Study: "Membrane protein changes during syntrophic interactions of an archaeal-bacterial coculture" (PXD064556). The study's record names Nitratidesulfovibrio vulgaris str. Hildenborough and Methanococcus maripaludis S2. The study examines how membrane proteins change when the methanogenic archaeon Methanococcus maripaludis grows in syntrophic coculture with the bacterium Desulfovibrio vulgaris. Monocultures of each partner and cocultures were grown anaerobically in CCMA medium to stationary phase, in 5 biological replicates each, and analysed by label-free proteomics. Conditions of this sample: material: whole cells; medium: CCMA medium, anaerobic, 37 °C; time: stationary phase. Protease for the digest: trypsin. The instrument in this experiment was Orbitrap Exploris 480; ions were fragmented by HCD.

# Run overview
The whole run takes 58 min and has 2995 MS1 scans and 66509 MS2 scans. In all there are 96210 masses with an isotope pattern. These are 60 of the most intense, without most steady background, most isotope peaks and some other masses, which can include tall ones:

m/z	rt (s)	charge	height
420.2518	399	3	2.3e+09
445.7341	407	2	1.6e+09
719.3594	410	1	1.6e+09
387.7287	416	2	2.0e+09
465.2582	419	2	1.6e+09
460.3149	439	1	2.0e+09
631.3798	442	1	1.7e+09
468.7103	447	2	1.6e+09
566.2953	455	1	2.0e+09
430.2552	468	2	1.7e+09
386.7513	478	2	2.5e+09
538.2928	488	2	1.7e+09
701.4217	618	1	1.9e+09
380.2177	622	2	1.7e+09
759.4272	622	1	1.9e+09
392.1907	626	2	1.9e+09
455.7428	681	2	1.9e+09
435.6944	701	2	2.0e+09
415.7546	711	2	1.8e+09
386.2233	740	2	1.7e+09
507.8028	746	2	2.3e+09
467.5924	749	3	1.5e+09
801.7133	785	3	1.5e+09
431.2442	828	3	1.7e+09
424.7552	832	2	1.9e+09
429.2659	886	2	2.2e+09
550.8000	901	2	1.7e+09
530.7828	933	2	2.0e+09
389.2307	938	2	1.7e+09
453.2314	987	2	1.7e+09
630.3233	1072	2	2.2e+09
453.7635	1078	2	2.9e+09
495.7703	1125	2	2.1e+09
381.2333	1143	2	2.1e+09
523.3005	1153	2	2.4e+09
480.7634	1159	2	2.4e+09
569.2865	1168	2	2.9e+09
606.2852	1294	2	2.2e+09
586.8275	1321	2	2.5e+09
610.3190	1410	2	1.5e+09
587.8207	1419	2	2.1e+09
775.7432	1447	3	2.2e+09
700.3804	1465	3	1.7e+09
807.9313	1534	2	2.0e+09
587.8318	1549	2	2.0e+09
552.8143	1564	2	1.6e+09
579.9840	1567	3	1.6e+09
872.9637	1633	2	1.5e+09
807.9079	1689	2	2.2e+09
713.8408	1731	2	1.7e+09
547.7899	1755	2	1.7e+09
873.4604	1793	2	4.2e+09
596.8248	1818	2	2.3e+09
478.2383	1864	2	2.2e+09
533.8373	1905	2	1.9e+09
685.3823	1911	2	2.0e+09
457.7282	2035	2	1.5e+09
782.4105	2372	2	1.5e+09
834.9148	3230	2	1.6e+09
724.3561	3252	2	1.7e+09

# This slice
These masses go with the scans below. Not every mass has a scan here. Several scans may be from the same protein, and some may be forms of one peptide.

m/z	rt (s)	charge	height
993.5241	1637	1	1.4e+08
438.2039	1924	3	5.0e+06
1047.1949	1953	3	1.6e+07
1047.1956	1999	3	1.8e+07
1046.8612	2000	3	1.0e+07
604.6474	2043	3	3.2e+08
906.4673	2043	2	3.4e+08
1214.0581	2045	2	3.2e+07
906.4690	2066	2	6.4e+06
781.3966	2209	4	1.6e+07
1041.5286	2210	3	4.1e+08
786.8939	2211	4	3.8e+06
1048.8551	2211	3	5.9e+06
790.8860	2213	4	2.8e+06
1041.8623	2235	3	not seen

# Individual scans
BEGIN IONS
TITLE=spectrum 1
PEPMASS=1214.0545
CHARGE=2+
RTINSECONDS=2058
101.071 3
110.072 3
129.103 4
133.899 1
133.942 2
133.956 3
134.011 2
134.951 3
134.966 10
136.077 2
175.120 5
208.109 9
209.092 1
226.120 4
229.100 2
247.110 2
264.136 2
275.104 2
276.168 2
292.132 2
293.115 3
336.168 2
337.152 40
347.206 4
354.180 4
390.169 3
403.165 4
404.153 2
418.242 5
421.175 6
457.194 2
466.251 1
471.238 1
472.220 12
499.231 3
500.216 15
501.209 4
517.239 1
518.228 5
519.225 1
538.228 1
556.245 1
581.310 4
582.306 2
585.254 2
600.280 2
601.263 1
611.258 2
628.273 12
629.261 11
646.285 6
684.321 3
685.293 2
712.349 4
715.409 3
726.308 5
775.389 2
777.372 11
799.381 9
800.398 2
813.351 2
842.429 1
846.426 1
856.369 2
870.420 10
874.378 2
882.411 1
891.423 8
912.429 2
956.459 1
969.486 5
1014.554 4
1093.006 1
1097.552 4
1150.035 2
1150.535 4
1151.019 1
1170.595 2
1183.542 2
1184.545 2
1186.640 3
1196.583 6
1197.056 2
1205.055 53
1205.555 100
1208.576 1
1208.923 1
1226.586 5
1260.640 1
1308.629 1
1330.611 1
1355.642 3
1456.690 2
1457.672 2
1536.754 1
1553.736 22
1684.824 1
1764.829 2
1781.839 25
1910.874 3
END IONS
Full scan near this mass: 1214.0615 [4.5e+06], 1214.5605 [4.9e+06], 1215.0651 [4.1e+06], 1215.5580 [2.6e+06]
Peak identities: a(1) at 101.071, Y immonium at 136.077, y(1) at 175.120, b(2)-H2O at 208.109, b(2)-NH3 at 209.092, b(2) at 226.120, internal-PM at 229.100, internal-QY-CO at 264.136, internal-YE-H2O at 275.104, y(2) at 276.168, internal-QY at 292.132, internal-YE at 293.115, b(3)-H2O at 336.168, b(3)-NH3 at 337.152, y(3) at 347.206, b(3) at 354.180, internal-YEP at 390.169, internal-QYE-H2O at 403.165, y(4) at 418.242, internal-QYE at 421.175, internal-PTEE at 457.194, b(4)-H2O at 499.231, b(4)-NH3 at 500.216, b(4) at 517.239, internal-PQYE at 518.228, internal-PMPTE at 556.245, y(5) at 581.310, internal-PTEEQ at 585.254, b(5)-H2O at 628.273, b(5)-NH3 at 629.261, b(5) at 646.285, internal-PTEEQV at 684.321, internal-PMPTEE at 685.293, y(6) at 712.349, b(6)-NH3 at 726.308, y(14)^2 at 777.372, y(7) at 799.381, b(7)-H2O at 856.369, y(8) at 870.420, b(7) at 874.378, y(16)-H2O^2 at 882.411, y(16)^2 at 891.423, y(9) at 969.486, y(19)-NH3^2 at 1093.006, y(10) at 1097.552, y(20)^2 at 1150.035, p-H2O^2 at 1205.055, p-NH3^2 at 1205.555, y(11)-H2O at 1208.576, y(11) at 1226.586, y(12) at 1355.642, y(13) at 1456.690, y(14) at 1553.736, y(16)-NH3 at 1764.829, y(16) at 1781.839, y(17) at 1910.874
Proposed peptides:
1. QPQYEPMPTEEQVASMYAATR 99%
Protein: ATP synthase subunit alpha (atpA, Q72E02, Nitratidesulfovibrio vulgaris)

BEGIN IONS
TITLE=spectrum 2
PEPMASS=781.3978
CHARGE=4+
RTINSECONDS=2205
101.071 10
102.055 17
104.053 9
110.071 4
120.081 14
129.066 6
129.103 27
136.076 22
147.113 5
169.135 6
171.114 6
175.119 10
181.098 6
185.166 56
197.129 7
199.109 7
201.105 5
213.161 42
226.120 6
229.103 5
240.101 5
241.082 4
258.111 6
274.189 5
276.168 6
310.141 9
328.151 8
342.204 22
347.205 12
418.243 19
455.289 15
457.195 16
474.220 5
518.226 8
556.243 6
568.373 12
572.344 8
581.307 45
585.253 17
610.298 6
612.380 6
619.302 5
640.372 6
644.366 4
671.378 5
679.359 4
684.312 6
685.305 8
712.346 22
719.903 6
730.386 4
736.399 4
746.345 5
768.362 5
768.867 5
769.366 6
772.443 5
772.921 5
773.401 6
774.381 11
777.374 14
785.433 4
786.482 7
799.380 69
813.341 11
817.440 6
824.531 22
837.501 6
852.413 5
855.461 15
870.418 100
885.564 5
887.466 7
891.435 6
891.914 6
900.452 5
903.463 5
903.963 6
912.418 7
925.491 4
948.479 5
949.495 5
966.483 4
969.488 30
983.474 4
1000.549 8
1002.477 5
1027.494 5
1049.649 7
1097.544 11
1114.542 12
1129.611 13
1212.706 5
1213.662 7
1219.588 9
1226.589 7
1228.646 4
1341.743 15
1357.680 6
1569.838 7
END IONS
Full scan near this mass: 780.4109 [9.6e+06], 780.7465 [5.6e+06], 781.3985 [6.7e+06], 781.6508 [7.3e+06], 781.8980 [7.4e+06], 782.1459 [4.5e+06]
Relative to scan 1, this peptide measures about 695.47 Da heavier. Shared peaks include scan 1's y(5), y(6), y(7), y(8), y(9), y(10), y(11) and y(14)^2. Shifted by that mass: that scan's b(3) to 1049.649 (b(9) here), b(4) to 1212.706 (b(10) here), b(5) to 1341.743 (b(11) here), b(7) to 1569.838 (b(13) here).
Peak identities: Q immonium at 101.071, E immonium at 102.055, M immonium at 104.053, Y immonium at 136.076, internal-VA at 171.114, y(1) at 175.119, internal-PT-H2O at 181.098, a(2) at 185.166, internal-PT at 199.109, internal-PM-CO at 201.105, b(2) at 213.161, internal-QP at 226.120, internal-PM at 229.103, internal-EQ-H2O at 240.101, internal-EQ at 258.111, y(2) at 276.168, internal-PTE-H2O at 310.141, internal-PTE at 328.151, b(3) at 342.204, y(3) at 347.205, y(4) at 418.243, b(4) at 455.289, internal-PTEE at 457.195, internal-PQYE at 518.226, internal-PMPTE at 556.243, b(5) at 568.373, y(5) at 581.307, internal-PTEEQ at 585.253, b(11)^2 at 671.378, y(6) at 712.346, b(12)^2 at 719.903, y(14)-H2O^2 at 768.362, y(14)-H2O^2 M+1 at 768.867, y(14)-H2O^2 M+2 at 769.366, y(14)^2 at 777.374, y(7) at 799.380, b(7) at 824.531, y(22)^3 at 852.413, y(8) at 870.418, y(9) at 969.488, b(9) at 1049.649, y(10) at 1097.544, b(10) at 1212.706, y(11) at 1226.589, b(11) at 1341.743, b(13) at 1569.838
Proposed peptides:
1. LVELLKQPQYEPMPTEEQVASMYAATR 99%
Protein: ATP synthase subunit alpha (atpA, Q72E02, Nitratidesulfovibrio vulgaris)

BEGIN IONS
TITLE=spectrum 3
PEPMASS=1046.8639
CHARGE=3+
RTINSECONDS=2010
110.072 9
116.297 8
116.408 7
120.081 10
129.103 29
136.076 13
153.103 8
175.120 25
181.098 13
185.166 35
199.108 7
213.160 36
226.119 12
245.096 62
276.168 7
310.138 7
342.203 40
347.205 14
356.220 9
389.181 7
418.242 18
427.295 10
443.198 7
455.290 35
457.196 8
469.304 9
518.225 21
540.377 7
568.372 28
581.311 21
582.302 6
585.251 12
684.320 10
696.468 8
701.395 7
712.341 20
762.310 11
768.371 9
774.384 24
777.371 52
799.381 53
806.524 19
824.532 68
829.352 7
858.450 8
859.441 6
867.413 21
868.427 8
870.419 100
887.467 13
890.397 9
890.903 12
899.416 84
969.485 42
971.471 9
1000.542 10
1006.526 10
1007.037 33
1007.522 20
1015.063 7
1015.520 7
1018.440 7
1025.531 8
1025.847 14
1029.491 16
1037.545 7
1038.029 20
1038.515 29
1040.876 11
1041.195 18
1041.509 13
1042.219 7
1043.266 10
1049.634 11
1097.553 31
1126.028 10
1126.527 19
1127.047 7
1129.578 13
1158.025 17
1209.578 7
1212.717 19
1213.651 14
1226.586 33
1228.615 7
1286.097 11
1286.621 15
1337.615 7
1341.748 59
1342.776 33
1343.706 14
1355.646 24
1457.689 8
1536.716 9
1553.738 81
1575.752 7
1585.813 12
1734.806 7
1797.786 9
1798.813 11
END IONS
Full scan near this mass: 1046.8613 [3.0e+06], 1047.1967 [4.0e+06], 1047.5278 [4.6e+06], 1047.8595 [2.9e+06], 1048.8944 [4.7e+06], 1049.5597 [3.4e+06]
Relative to scan 2, this peptide measures about 16.01 Da heavier. Recurring here: scan 2's y(5), y(6), y(7), y(8), y(9), y(10), y(11) and y(14)^2.
Peak identities: Y immonium at 136.076, y(1) at 175.120, internal-PT-H2O at 181.098, a(2) at 185.166, internal-PT at 199.108, b(2) at 213.160, internal-QP at 226.119, internal-PM[+15.9949] at 245.096, y(2) at 276.168, b(3) at 342.203, y(3) at 347.205, internal-ELL at 356.220, internal-PQY at 389.181, y(4) at 418.242, a(4) at 427.295, internal-PM[+15.9949]PT at 443.198, b(4) at 455.290, internal-PTEE at 457.196, internal-PQYE at 518.225, a(5) at 540.377, b(5) at 568.372, y(5) at 581.311, internal-PTEEQ at 585.251, internal-PTEEQV at 684.320, b(6) at 696.468, y(6) at 712.341, y(14)-H2O^2 at 768.371, y(14)^2 at 777.371, y(7) at 799.381, b(7)-H2O at 806.524, b(7) at 824.532, y(16)-CH4SO^2 at 867.413, y(8) at 870.419, y(16)-NH3^2 at 890.903, y(16)^2 at 899.416, y(9) at 969.485, p-CH4SO^3 at 1025.531, p-NH3^3 at 1041.195, b(9) at 1049.634, y(10) at 1097.553, y(20)-CH4SO^2 at 1126.028, y(20)-CH4SO^2 M+1 at 1126.527, y(20)^2 at 1158.025, y(11)-NH3 at 1209.578, b(10) at 1212.717, y(11) at 1226.586, y(22)^2 at 1286.097, y(12)-H2O at 1337.615, b(11) at 1341.748, y(12) at 1355.646, y(14)-NH3 at 1536.716, y(14) at 1553.738
Proposed peptides:
1. LVELLKQPQYEPM[+15.9949]PTEEQVASMYAATR 99%
Protein: ATP synthase subunit alpha (atpA, Q72E02, Nitratidesulfovibrio vulgaris)

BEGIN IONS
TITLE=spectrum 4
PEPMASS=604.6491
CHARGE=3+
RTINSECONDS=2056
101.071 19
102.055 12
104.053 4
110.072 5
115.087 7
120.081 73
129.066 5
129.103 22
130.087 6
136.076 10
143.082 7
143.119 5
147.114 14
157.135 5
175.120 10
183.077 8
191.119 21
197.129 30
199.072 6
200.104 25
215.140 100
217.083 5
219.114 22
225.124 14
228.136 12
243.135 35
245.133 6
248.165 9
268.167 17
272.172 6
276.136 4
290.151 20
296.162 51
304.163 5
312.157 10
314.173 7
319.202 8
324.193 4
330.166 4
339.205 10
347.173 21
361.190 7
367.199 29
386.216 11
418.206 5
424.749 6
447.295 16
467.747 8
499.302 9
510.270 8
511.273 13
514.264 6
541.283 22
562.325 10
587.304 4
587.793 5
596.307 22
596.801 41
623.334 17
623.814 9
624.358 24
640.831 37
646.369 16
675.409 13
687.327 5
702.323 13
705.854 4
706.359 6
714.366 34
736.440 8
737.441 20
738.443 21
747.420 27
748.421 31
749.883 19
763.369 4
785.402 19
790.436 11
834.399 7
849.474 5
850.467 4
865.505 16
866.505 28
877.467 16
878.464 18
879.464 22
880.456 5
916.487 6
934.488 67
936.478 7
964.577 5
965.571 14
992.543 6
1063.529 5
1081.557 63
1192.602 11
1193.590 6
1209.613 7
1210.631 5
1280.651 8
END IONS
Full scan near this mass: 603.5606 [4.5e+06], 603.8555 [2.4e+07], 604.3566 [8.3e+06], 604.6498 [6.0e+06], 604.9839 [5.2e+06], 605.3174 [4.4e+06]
Peak identities: Q immonium at 101.071, a(1) at 102.055, internal-AA-CO at 115.087, F immonium at 120.081, y(1)-H2O at 129.103, y(1)-NH3 at 130.087, internal-AA at 143.082, y(1) at 147.114, internal-AF-CO at 191.119, internal-AQ at 200.104, a(2) at 215.140, internal-AF at 219.114, b(2)-H2O at 225.124, b(2) at 243.135, internal-QF at 276.136, internal-AAF at 290.151, b(3)-H2O at 296.162, b(3) at 314.173, y(3) at 319.202, internal-FAQ at 347.173, internal-AAFA at 361.190, b(4)-H2O at 367.199, y(4) at 447.295, y(9)^2 at 467.747, b(5)-H2O at 514.264, y(10)^2 at 541.283, y(5) at 562.325, y(11)-H2O^2 at 596.307, y(11)-NH3^2 at 596.801, y(12)^2 at 640.831, y(6) at 675.409, y(13)-NH3^2 at 705.854, y(13)-NH3^2 M+1 at 706.359, y(13)^2 at 714.366, y(14)^2 at 749.883, y(15)^2 at 785.402, y(7) at 790.436, y(8) at 877.467, y(8) M+1 at 878.464, y(9)-H2O at 916.487, y(9) at 934.488, y(10) at 1081.557, y(11) at 1209.613, y(12) at 1280.651
Proposed peptides:
1. ELAAFAQFGSDLDKATK 99%
Protein: ATP synthase subunit alpha (atpA, Q72E02, Nitratidesulfovibrio vulgaris)

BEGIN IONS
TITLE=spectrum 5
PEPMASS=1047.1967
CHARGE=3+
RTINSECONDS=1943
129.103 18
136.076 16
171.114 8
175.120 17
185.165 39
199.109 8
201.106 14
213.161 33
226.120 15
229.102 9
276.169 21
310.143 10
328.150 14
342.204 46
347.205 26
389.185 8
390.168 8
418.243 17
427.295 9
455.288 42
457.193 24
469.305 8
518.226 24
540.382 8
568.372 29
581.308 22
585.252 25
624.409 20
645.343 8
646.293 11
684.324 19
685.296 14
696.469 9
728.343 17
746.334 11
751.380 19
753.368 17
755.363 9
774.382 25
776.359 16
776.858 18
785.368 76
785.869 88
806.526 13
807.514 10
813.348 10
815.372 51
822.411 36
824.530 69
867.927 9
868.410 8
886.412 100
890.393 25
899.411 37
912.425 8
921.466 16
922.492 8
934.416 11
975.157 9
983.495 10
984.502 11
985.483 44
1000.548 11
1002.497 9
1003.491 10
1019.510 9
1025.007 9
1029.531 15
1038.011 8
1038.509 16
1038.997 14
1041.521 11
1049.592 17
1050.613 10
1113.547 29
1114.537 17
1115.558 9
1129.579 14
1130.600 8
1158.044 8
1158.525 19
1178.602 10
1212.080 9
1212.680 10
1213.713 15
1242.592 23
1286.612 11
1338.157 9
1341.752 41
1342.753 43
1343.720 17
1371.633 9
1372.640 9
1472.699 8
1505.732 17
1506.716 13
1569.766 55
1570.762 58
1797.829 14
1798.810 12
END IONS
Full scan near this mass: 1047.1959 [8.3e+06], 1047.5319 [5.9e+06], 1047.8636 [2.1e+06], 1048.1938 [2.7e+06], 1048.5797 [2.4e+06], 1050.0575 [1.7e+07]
Peak identities: Y immonium at 136.076, internal-VA at 171.114, y(1) at 175.120, a(2) at 185.165, internal-PT at 199.109, internal-PM-CO at 201.106, b(2) at 213.161, internal-QP at 226.120, internal-PM at 229.102, y(2) at 276.169, internal-PTE-H2O at 310.143, internal-PTE at 328.150, b(3) at 342.204, y(3) at 347.205, internal-PQY at 389.185, internal-YEP at 390.168, y(4) at 418.243, a(4) at 427.295, b(4) at 455.288, internal-PTEE at 457.193, internal-PQYE at 518.226, a(5) at 540.382, b(5) at 568.372, y(5) at 581.308, internal-PTEEQ at 585.252, internal-PTEEQV at 684.324, b(6) at 696.469, y(6) at 728.343, y(7)-CH4SO at 751.380, y(14)-CH4SO^2 at 753.368, y(14)-H2O^2 at 776.359, y(14)-NH3^2 at 776.858, y(14)^2 at 785.368, y(14)^2 M+1 at 785.869, b(7)-H2O at 806.526, y(7) at 815.372, y(8)-CH4SO at 822.411, b(7) at 824.530, y(8)-H2O at 868.410, y(8) at 886.412, y(16)^2 at 899.411, y(9) at 985.483, y(10) at 1113.547, y(11) at 1242.592, b(11) at 1341.752, b(11) M+1 at 1342.753, y(12) at 1371.633, y(12) M+1 at 1372.640, y(14)-CH4SO at 1505.732, y(16) at 1797.829
Proposed peptides:
1. LVELLKQPQYEPMPTEEQVASM[+15.9949]YAATR selected as M+1 90%
2. LVELLKQPQ[+0.9840]YEPMPTEEQVASM[+15.9949]YAATR 5%
Either deamidation, or the instrument picked a heavier isotope.
Protein: ATP synthase subunit alpha (atpA, Q72E02, Nitratidesulfovibrio vulgaris)

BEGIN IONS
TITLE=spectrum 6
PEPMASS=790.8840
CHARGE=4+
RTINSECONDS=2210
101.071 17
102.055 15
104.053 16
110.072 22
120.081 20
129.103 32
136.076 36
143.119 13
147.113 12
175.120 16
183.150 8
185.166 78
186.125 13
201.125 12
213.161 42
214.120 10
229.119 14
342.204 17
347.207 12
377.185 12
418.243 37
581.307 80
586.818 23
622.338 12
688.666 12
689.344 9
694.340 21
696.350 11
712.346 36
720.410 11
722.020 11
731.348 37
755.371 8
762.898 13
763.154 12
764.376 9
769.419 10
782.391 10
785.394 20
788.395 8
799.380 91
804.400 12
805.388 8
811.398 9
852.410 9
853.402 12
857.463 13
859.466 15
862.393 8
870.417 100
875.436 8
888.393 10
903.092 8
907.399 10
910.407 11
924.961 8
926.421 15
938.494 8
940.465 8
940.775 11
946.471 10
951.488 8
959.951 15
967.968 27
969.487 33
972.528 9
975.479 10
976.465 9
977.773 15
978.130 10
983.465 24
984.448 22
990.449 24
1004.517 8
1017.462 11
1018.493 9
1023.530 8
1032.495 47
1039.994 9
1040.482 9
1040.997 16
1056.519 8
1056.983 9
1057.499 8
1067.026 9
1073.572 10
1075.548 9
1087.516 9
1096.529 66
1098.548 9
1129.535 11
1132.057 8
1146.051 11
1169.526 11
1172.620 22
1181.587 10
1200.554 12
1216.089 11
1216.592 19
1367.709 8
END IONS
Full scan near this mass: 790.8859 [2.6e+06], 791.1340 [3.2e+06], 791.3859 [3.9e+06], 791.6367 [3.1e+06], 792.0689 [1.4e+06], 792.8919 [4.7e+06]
Relative to scan 2, the neutral mass is about 37.94 Da heavier. The peaks in common include scan 2's y(1), y(3), y(4), y(5), y(6), y(7), y(8) and y(9).
Peak identities: Q immonium at 101.071, E immonium at 102.055, M immonium at 104.053, Y immonium at 136.076, y(1) at 175.120, a(2) at 185.166, internal-VE-CO at 201.125, b(2) at 213.161, internal-VE at 229.119, b(3) at 342.204, y(3) at 347.207, y(4) at 418.243, y(5) at 581.307, y(6)-H2O at 694.340, y(6) at 712.346, y(7) at 799.380, b(13)^2 at 804.400, y(8)-H2O at 852.410, y(8)-NH3 at 853.402, y(8) at 870.417, y(9)-H2O at 951.488, b(16)^2 at 967.968, y(9) at 969.487, y(25)^3 at 983.465, b(17)^2 at 1032.495, b(18)-H2O^2 at 1087.516, b(18)^2 at 1096.529, b(19)^2 at 1146.051, b(20)^2 at 1181.587, b(21)-H2O^2 at 1216.089, b(21)-NH3^2 at 1216.592
Proposed peptides:
1. LVELLKQPQYEPMPTEEQVASMYAATR with a calcium ion in place of two protons (+37.947 Da) (unlocalised) 90%
Protein: ATP synthase subunit alpha (atpA, Q72E02, Nitratidesulfovibrio vulgaris)

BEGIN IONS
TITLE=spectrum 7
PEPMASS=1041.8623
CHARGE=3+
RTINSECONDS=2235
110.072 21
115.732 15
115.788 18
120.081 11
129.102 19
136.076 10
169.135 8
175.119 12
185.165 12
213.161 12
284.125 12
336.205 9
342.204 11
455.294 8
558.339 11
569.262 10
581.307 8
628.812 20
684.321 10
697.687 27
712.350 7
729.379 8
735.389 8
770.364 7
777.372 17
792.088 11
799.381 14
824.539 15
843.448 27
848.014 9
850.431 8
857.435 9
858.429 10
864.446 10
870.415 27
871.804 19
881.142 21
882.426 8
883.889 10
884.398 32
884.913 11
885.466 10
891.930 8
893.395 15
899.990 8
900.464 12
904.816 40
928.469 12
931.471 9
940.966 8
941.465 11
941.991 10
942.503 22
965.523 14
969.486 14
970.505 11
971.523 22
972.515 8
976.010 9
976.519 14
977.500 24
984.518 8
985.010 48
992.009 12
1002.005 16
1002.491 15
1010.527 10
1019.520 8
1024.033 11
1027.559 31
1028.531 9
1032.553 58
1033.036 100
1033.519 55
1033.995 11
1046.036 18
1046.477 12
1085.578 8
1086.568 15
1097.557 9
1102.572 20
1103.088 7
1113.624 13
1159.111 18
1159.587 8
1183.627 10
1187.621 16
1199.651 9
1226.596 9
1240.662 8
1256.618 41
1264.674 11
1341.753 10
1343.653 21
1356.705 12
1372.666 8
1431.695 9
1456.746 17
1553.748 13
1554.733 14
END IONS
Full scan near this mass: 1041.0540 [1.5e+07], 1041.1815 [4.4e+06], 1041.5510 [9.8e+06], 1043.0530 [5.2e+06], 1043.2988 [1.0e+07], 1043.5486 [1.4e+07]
Peak identities: Y immonium at 136.076, y(1) at 175.119, a(2) at 185.165, b(2) at 213.161, b(3) at 342.204, b(4) at 455.294, y(5) at 581.307, y(6) at 712.350, y(14)^2 at 777.372, y(7) at 799.381, b(7) at 824.539, y(8) at 870.415, y(16)-H2O^2 at 882.426, y(9) at 969.486, y(10) at 1097.557, y(11) at 1226.596, b(11) at 1341.753, y(14) at 1553.748
Proposed peptides:
1. LVELLKQPQYEPMPTEEQVASMYAATR selected as M+1 90%
Protein: ATP synthase subunit alpha (atpA, Q72E02, Nitratidesulfovibrio vulgaris)

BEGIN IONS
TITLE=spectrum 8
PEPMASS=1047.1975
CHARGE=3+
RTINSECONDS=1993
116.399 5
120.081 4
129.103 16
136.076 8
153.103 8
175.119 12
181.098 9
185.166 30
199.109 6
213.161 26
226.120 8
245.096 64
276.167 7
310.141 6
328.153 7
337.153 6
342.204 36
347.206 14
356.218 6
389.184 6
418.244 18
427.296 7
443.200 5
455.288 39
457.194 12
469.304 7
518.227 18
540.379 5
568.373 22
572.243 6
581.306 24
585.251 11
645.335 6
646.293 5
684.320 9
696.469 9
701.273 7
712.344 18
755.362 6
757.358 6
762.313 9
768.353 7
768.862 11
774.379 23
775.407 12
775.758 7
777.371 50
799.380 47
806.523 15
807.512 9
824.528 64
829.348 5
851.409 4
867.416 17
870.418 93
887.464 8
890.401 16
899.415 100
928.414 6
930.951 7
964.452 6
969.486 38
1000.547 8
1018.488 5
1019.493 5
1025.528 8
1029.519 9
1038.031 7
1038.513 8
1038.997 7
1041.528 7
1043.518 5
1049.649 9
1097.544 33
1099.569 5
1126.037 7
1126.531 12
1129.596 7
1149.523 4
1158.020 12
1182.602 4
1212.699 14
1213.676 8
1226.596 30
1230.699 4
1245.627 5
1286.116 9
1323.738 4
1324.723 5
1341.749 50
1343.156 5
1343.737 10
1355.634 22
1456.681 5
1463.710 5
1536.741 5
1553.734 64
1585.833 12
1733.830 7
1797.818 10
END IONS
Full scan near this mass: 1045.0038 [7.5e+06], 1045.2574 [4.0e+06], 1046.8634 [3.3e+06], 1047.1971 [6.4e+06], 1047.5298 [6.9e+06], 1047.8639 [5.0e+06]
Peak identities: Y immonium at 136.076, y(1) at 175.119, internal-PT-H2O at 181.098, a(2) at 185.166, internal-PT at 199.109, b(2) at 213.161, internal-QP at 226.120, internal-PM[+15.9949] at 245.096, y(2) at 276.167, internal-PTE-H2O at 310.141, internal-PTE at 328.153, b(3) at 342.204, y(3) at 347.206, internal-ELL at 356.218, internal-PQY at 389.184, y(4) at 418.244, a(4) at 427.296, internal-PM[+15.9949]PT at 443.200, b(4) at 455.288, internal-PTEE at 457.194, internal-PQYE at 518.227, a(5) at 540.379, b(5) at 568.373, internal-PM[+15.9949]PTE at 572.243, y(5) at 581.306, internal-PTEEQ at 585.251, internal-PTEEQV at 684.320, b(6) at 696.469, y(6) at 712.344, internal-PQYEPM[+15.9949] at 762.313, y(14)-NH3^2 at 768.862, y(14)^2 at 777.371, y(7) at 799.380, b(7)-H2O at 806.523, b(7) at 824.528, y(16)-CH4SO^2 at 867.416, y(8) at 870.418, y(16)^2 at 899.415, y(9) at 969.486, p-CH4SO^3 at 1025.528, b(9) at 1049.649, y(10) at 1097.544, y(20)^2 at 1158.020, b(10) at 1212.699, y(11) at 1226.596, b(11)-H2O at 1323.738, b(11)-NH3 at 1324.723, b(11) at 1341.749, y(12) at 1355.634, y(13) at 1456.681, y(25)^2 at 1463.710, y(14) at 1553.734, b(13) at 1585.833, y(16)-CH4SO at 1733.830, y(16) at 1797.818
Proposed peptides:
1. LVELLKQPQYEPM[+15.9949]PTEEQVASMYAATR selected as M+1 85%
2. LVELLKQPQYEP[+15.9949]MPTEEQVASMYAATR selected as M+1 15%
The peaks do not settle the modification site.
Protein: ATP synthase subunit alpha (atpA, Q72E02, Nitratidesulfovibrio vulgaris)

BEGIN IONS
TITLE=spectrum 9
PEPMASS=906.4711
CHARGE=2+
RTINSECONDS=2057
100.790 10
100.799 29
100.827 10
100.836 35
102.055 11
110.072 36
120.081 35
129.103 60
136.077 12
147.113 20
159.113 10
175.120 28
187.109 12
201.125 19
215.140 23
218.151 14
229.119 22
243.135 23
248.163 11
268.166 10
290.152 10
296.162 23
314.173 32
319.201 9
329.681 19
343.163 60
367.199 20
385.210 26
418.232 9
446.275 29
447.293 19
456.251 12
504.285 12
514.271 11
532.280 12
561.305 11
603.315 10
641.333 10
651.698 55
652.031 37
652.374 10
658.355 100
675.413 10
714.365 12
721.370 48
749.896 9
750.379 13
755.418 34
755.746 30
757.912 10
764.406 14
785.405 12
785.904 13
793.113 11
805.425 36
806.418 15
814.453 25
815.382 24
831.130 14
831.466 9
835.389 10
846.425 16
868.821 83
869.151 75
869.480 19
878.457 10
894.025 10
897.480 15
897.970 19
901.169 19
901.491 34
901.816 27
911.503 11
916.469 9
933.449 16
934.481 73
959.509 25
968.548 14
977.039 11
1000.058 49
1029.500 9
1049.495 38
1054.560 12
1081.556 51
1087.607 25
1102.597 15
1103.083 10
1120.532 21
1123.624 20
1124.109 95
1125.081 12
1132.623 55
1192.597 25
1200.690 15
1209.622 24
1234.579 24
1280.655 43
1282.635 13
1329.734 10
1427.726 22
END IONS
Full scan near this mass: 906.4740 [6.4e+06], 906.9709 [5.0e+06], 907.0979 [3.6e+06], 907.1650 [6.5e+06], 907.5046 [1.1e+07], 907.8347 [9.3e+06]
The same neutral mass as scan 4, at another charge and at about the same time. Recurring here: that scan's y(6), y(9), y(10), y(11), y(12), y(13)^2, y(14)^2 and y(15)^2.
Peak identities: a(1) at 102.055, F immonium at 120.081, y(1)-H2O at 129.103, y(1) at 147.113, a(2) at 215.140, b(2) at 243.135, y(2) at 248.163, internal-AAF at 290.152, b(3)-H2O at 296.162, b(3) at 314.173, y(3) at 319.201, b(4)-H2O at 367.199, b(4) at 385.210, y(4) at 447.293, a(5) at 504.285, b(5)-H2O at 514.271, b(5) at 532.280, b(6) at 603.315, y(6) at 675.413, y(13)^2 at 714.365, y(14)^2 at 749.896, y(15)^2 at 785.405, y(15)^2 M+1 at 785.904, b(8) at 878.457, p-NH3^2 at 897.970, y(9)-H2O at 916.469, y(9) at 934.481, y(10) at 1081.556, y(11)-NH3 at 1192.597, y(11) at 1209.622, y(12) at 1280.655, y(13) at 1427.726
Proposed peptides:
1. ELAAFAQFGSDLDKATK 99%
Protein: ATP synthase subunit alpha (atpA, Q72E02, Nitratidesulfovibrio vulgaris)
Probable second peptide in the scan: DLNIPVDIVGRPIVREPDGLAMSSR, charge 3, m/z 907.17; its peaks: y(1) at 175.120, b(2) at 229.119, b(3) at 343.163, b(4) at 456.251, b(6) at 652.374, y(7) at 721.370, y(9) at 933.449

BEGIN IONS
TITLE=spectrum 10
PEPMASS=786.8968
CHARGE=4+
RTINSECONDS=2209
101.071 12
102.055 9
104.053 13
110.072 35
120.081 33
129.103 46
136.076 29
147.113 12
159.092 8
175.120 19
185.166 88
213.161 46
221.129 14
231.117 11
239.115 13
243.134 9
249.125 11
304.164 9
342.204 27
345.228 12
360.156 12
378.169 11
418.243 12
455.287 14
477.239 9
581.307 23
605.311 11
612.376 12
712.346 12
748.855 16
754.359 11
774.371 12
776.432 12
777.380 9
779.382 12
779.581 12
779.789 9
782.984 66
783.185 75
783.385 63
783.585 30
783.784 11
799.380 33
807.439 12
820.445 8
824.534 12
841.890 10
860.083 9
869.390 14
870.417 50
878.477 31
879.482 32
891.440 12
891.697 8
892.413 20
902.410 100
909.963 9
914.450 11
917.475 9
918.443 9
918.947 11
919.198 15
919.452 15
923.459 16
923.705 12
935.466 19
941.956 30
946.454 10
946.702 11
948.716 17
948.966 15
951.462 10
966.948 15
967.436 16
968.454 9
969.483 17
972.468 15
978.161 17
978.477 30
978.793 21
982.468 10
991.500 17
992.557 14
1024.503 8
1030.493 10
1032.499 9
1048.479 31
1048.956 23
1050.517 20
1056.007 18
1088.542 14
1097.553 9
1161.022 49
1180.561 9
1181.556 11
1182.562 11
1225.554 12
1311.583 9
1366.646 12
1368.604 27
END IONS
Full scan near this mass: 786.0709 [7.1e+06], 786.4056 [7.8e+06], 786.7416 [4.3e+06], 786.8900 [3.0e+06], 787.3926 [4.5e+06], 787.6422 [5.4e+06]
Compared with scan 2, the neutral mass is about 22.00 Da heavier. The peaks in common include scan 2's y(1), y(4), y(5), y(6), y(7), y(8), y(9) and y(10).
Peak identities: Q immonium at 101.071, E immonium at 102.055, M immonium at 104.053, Y immonium at 136.076, y(1) at 175.120, a(2) at 185.166, b(2) at 213.161, b(3) at 342.204, y(4) at 418.243, b(4) at 455.287, y(5) at 581.307, y(6) at 712.346, y(7) at 799.380, b(7) at 824.534, y(8) at 870.417, y(16)^2 at 902.410, y(9) at 969.483, b(17)^2 at 1024.503, b(18)^2 at 1088.542, y(10) at 1097.553, y(20)^2 at 1161.022
Proposed peptides:
1. LVELLKQPQYEPMPTEEQVASMYAATR plus a sodium ion in place of a proton (+21.982 Da), site not determined 90%
Protein: ATP synthase subunit alpha (atpA, Q72E02, Nitratidesulfovibrio vulgaris)

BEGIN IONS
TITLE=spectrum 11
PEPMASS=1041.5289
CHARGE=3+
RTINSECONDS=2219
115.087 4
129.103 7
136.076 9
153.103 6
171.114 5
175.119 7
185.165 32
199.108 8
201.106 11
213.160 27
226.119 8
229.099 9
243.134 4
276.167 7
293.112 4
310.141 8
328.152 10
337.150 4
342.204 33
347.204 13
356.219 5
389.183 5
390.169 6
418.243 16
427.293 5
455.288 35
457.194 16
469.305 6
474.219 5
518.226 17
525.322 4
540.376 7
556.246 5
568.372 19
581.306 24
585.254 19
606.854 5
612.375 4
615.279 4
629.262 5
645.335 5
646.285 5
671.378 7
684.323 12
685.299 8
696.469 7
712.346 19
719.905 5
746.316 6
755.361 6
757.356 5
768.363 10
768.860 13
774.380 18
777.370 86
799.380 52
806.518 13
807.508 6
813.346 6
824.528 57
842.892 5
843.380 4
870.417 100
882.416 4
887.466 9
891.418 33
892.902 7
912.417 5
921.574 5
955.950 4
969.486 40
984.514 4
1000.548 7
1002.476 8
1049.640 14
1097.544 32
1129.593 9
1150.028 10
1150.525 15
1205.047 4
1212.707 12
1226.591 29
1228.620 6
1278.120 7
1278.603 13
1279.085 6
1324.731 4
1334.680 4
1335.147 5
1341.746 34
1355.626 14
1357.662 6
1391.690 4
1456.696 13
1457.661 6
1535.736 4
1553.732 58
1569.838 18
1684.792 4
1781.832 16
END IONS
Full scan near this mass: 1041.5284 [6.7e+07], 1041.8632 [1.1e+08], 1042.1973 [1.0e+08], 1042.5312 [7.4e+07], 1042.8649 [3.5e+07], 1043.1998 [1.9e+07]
The same neutral mass as scan 2, at another charge and at about the same time. Recurring here: scan 2's y(5), y(6), y(7), y(8), y(9), y(10), y(11) and y(14)^2.
Peak identities: Y immonium at 136.076, internal-VA at 171.114, y(1) at 175.119, a(2) at 185.165, internal-PT at 199.108, internal-PM-CO at 201.106, b(2) at 213.160, internal-QP at 226.119, internal-PM at 229.099, internal-EL at 243.134, y(2) at 276.167, internal-YE at 293.112, internal-PTE-H2O at 310.141, internal-PTE at 328.152, b(3) at 342.204, y(3) at 347.204, internal-ELL at 356.219, internal-PQY at 389.183, internal-YEP at 390.169, y(4) at 418.243, a(4) at 427.293, b(4) at 455.288, internal-PTEE at 457.194, internal-PQYE at 518.226, b(9)^2 at 525.322, a(5) at 540.376, internal-PMPTE at 556.246, b(5) at 568.372, y(5) at 581.306, internal-PTEEQ at 585.254, b(10)^2 at 606.854, internal-PQYEP at 615.279, b(11)^2 at 671.378, internal-PTEEQV at 684.323, b(6) at 696.469, y(6) at 712.346, b(12)^2 at 719.905, internal-PQYEPM at 746.316, y(14)-H2O^2 at 768.363, y(14)-NH3^2 at 768.860, y(14)^2 at 777.370, y(7) at 799.380, b(7)-H2O at 806.518, b(7)-NH3 at 807.508, b(7) at 824.528, y(15)^2 at 842.892, y(8) at 870.417, y(16)-H2O^2 at 882.416, y(16)^2 at 891.418, b(8) at 921.574, y(9) at 969.486, b(9) at 1049.640, y(10) at 1097.544, y(20)^2 at 1150.028, y(20)^2 M+1 at 1150.525, y(21)-H2O^2 at 1205.047, b(10) at 1212.707, y(11) at 1226.591, b(11)-NH3 at 1324.731, b(11) at 1341.746, y(12) at 1355.626, y(14)-H2O at 1535.736, y(14) at 1553.732, b(13) at 1569.838, y(16) at 1781.832
Proposed peptides:
1. LVELLKQPQYEPMPTEEQVASMYAATR 99%
Protein: ATP synthase subunit alpha (atpA, Q72E02, Nitratidesulfovibrio vulgaris)

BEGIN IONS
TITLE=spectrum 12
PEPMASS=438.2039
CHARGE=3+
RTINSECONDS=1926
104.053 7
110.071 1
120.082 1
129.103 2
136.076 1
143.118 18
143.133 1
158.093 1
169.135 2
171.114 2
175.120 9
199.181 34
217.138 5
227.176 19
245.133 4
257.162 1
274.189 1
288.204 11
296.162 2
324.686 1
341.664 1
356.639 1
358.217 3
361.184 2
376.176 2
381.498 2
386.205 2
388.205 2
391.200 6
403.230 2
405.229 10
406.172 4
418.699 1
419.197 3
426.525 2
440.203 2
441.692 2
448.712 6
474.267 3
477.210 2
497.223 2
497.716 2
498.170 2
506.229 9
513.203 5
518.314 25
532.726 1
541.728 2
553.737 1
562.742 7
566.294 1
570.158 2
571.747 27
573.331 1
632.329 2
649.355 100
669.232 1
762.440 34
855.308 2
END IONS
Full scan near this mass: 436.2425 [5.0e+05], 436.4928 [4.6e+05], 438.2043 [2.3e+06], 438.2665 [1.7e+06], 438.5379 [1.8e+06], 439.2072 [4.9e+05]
Peak identities: M immonium at 104.053, a(2) at 143.118, y(1)-NH3 at 158.093, b(2) at 171.114, y(1) at 175.120, y(2) at 288.204, y(10)^3 at 381.498, y(3)-NH3 at 386.205, y(3) at 403.230, y(11)^3 at 419.197, y(8)-NH3^2 at 440.203, y(8)^2 at 448.712, y(4) at 474.267, y(9)-H2O^2 at 497.223, y(9)-NH3^2 at 497.716, y(9)^2 at 506.229, y(10)-H2O^2 at 562.742, b(5) at 570.158, y(10)^2 at 571.747, y(5) at 573.331, b(6) at 669.232
Proposed peptides:
1. GLMDDVAVADIR, carrying a calcium ion in place of two protons (+37.947 Da) at an undetermined site 90%
Protein: ATP synthase subunit alpha (atpA, Q72E02, Nitratidesulfovibrio vulgaris)

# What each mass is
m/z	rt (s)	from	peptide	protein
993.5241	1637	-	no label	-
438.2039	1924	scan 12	GLMDDVAVADIR with a calcium ion in place of two protons (+37.947 Da) (unlocalised)	atpA
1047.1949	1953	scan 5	LVELLKQPQYEPMPTEEQVASM[+15.9949]YAATR selected as M+1	atpA
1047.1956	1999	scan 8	LVELLKQPQYEPM[+15.9949]PTEEQVASMYAATR selected as M+1 (site uncertain)	atpA
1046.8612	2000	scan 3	LVELLKQPQYEPM[+15.9949]PTEEQVASMYAATR	atpA
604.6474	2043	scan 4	ELAAFAQFGSDLDKATK	atpA
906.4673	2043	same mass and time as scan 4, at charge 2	ELAAFAQFGSDLDKATK	atpA
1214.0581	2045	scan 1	QPQYEPMPTEEQVASMYAATR	atpA
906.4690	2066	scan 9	ELAAFAQFGSDLDKATK	atpA
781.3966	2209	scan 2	LVELLKQPQYEPMPTEEQVASMYAATR	atpA
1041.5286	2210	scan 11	LVELLKQPQYEPMPTEEQVASMYAATR	atpA
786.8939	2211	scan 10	LVELLKQPQYEPMPTEEQVASMYAATR, carrying a sodium ion in place of a proton (+21.982 Da) at an undetermined site	atpA
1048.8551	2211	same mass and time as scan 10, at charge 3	LVELLKQPQYEPMPTEEQVASMYAATR with a sodium ion in place of a proton (+21.982 Da) (unlocalised)	atpA
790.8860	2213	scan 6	LVELLKQPQYEPMPTEEQVASMYAATR and a calcium ion in place of two protons (+37.947 Da), position not fixed by the fragments	atpA
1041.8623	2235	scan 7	LVELLKQPQYEPMPTEEQVASMYAATR selected as M+1	atpA

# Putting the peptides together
- Scans 1, 2, 3, 4, 5, 6, 7, 8, 9, 10, 11 and 12: 4 peptides of ATP synthase subunit alpha (atpA, Q72E02, Nitratidesulfovibrio vulgaris). These scans cover residues 391-407 and 416-454 of its 502 residues.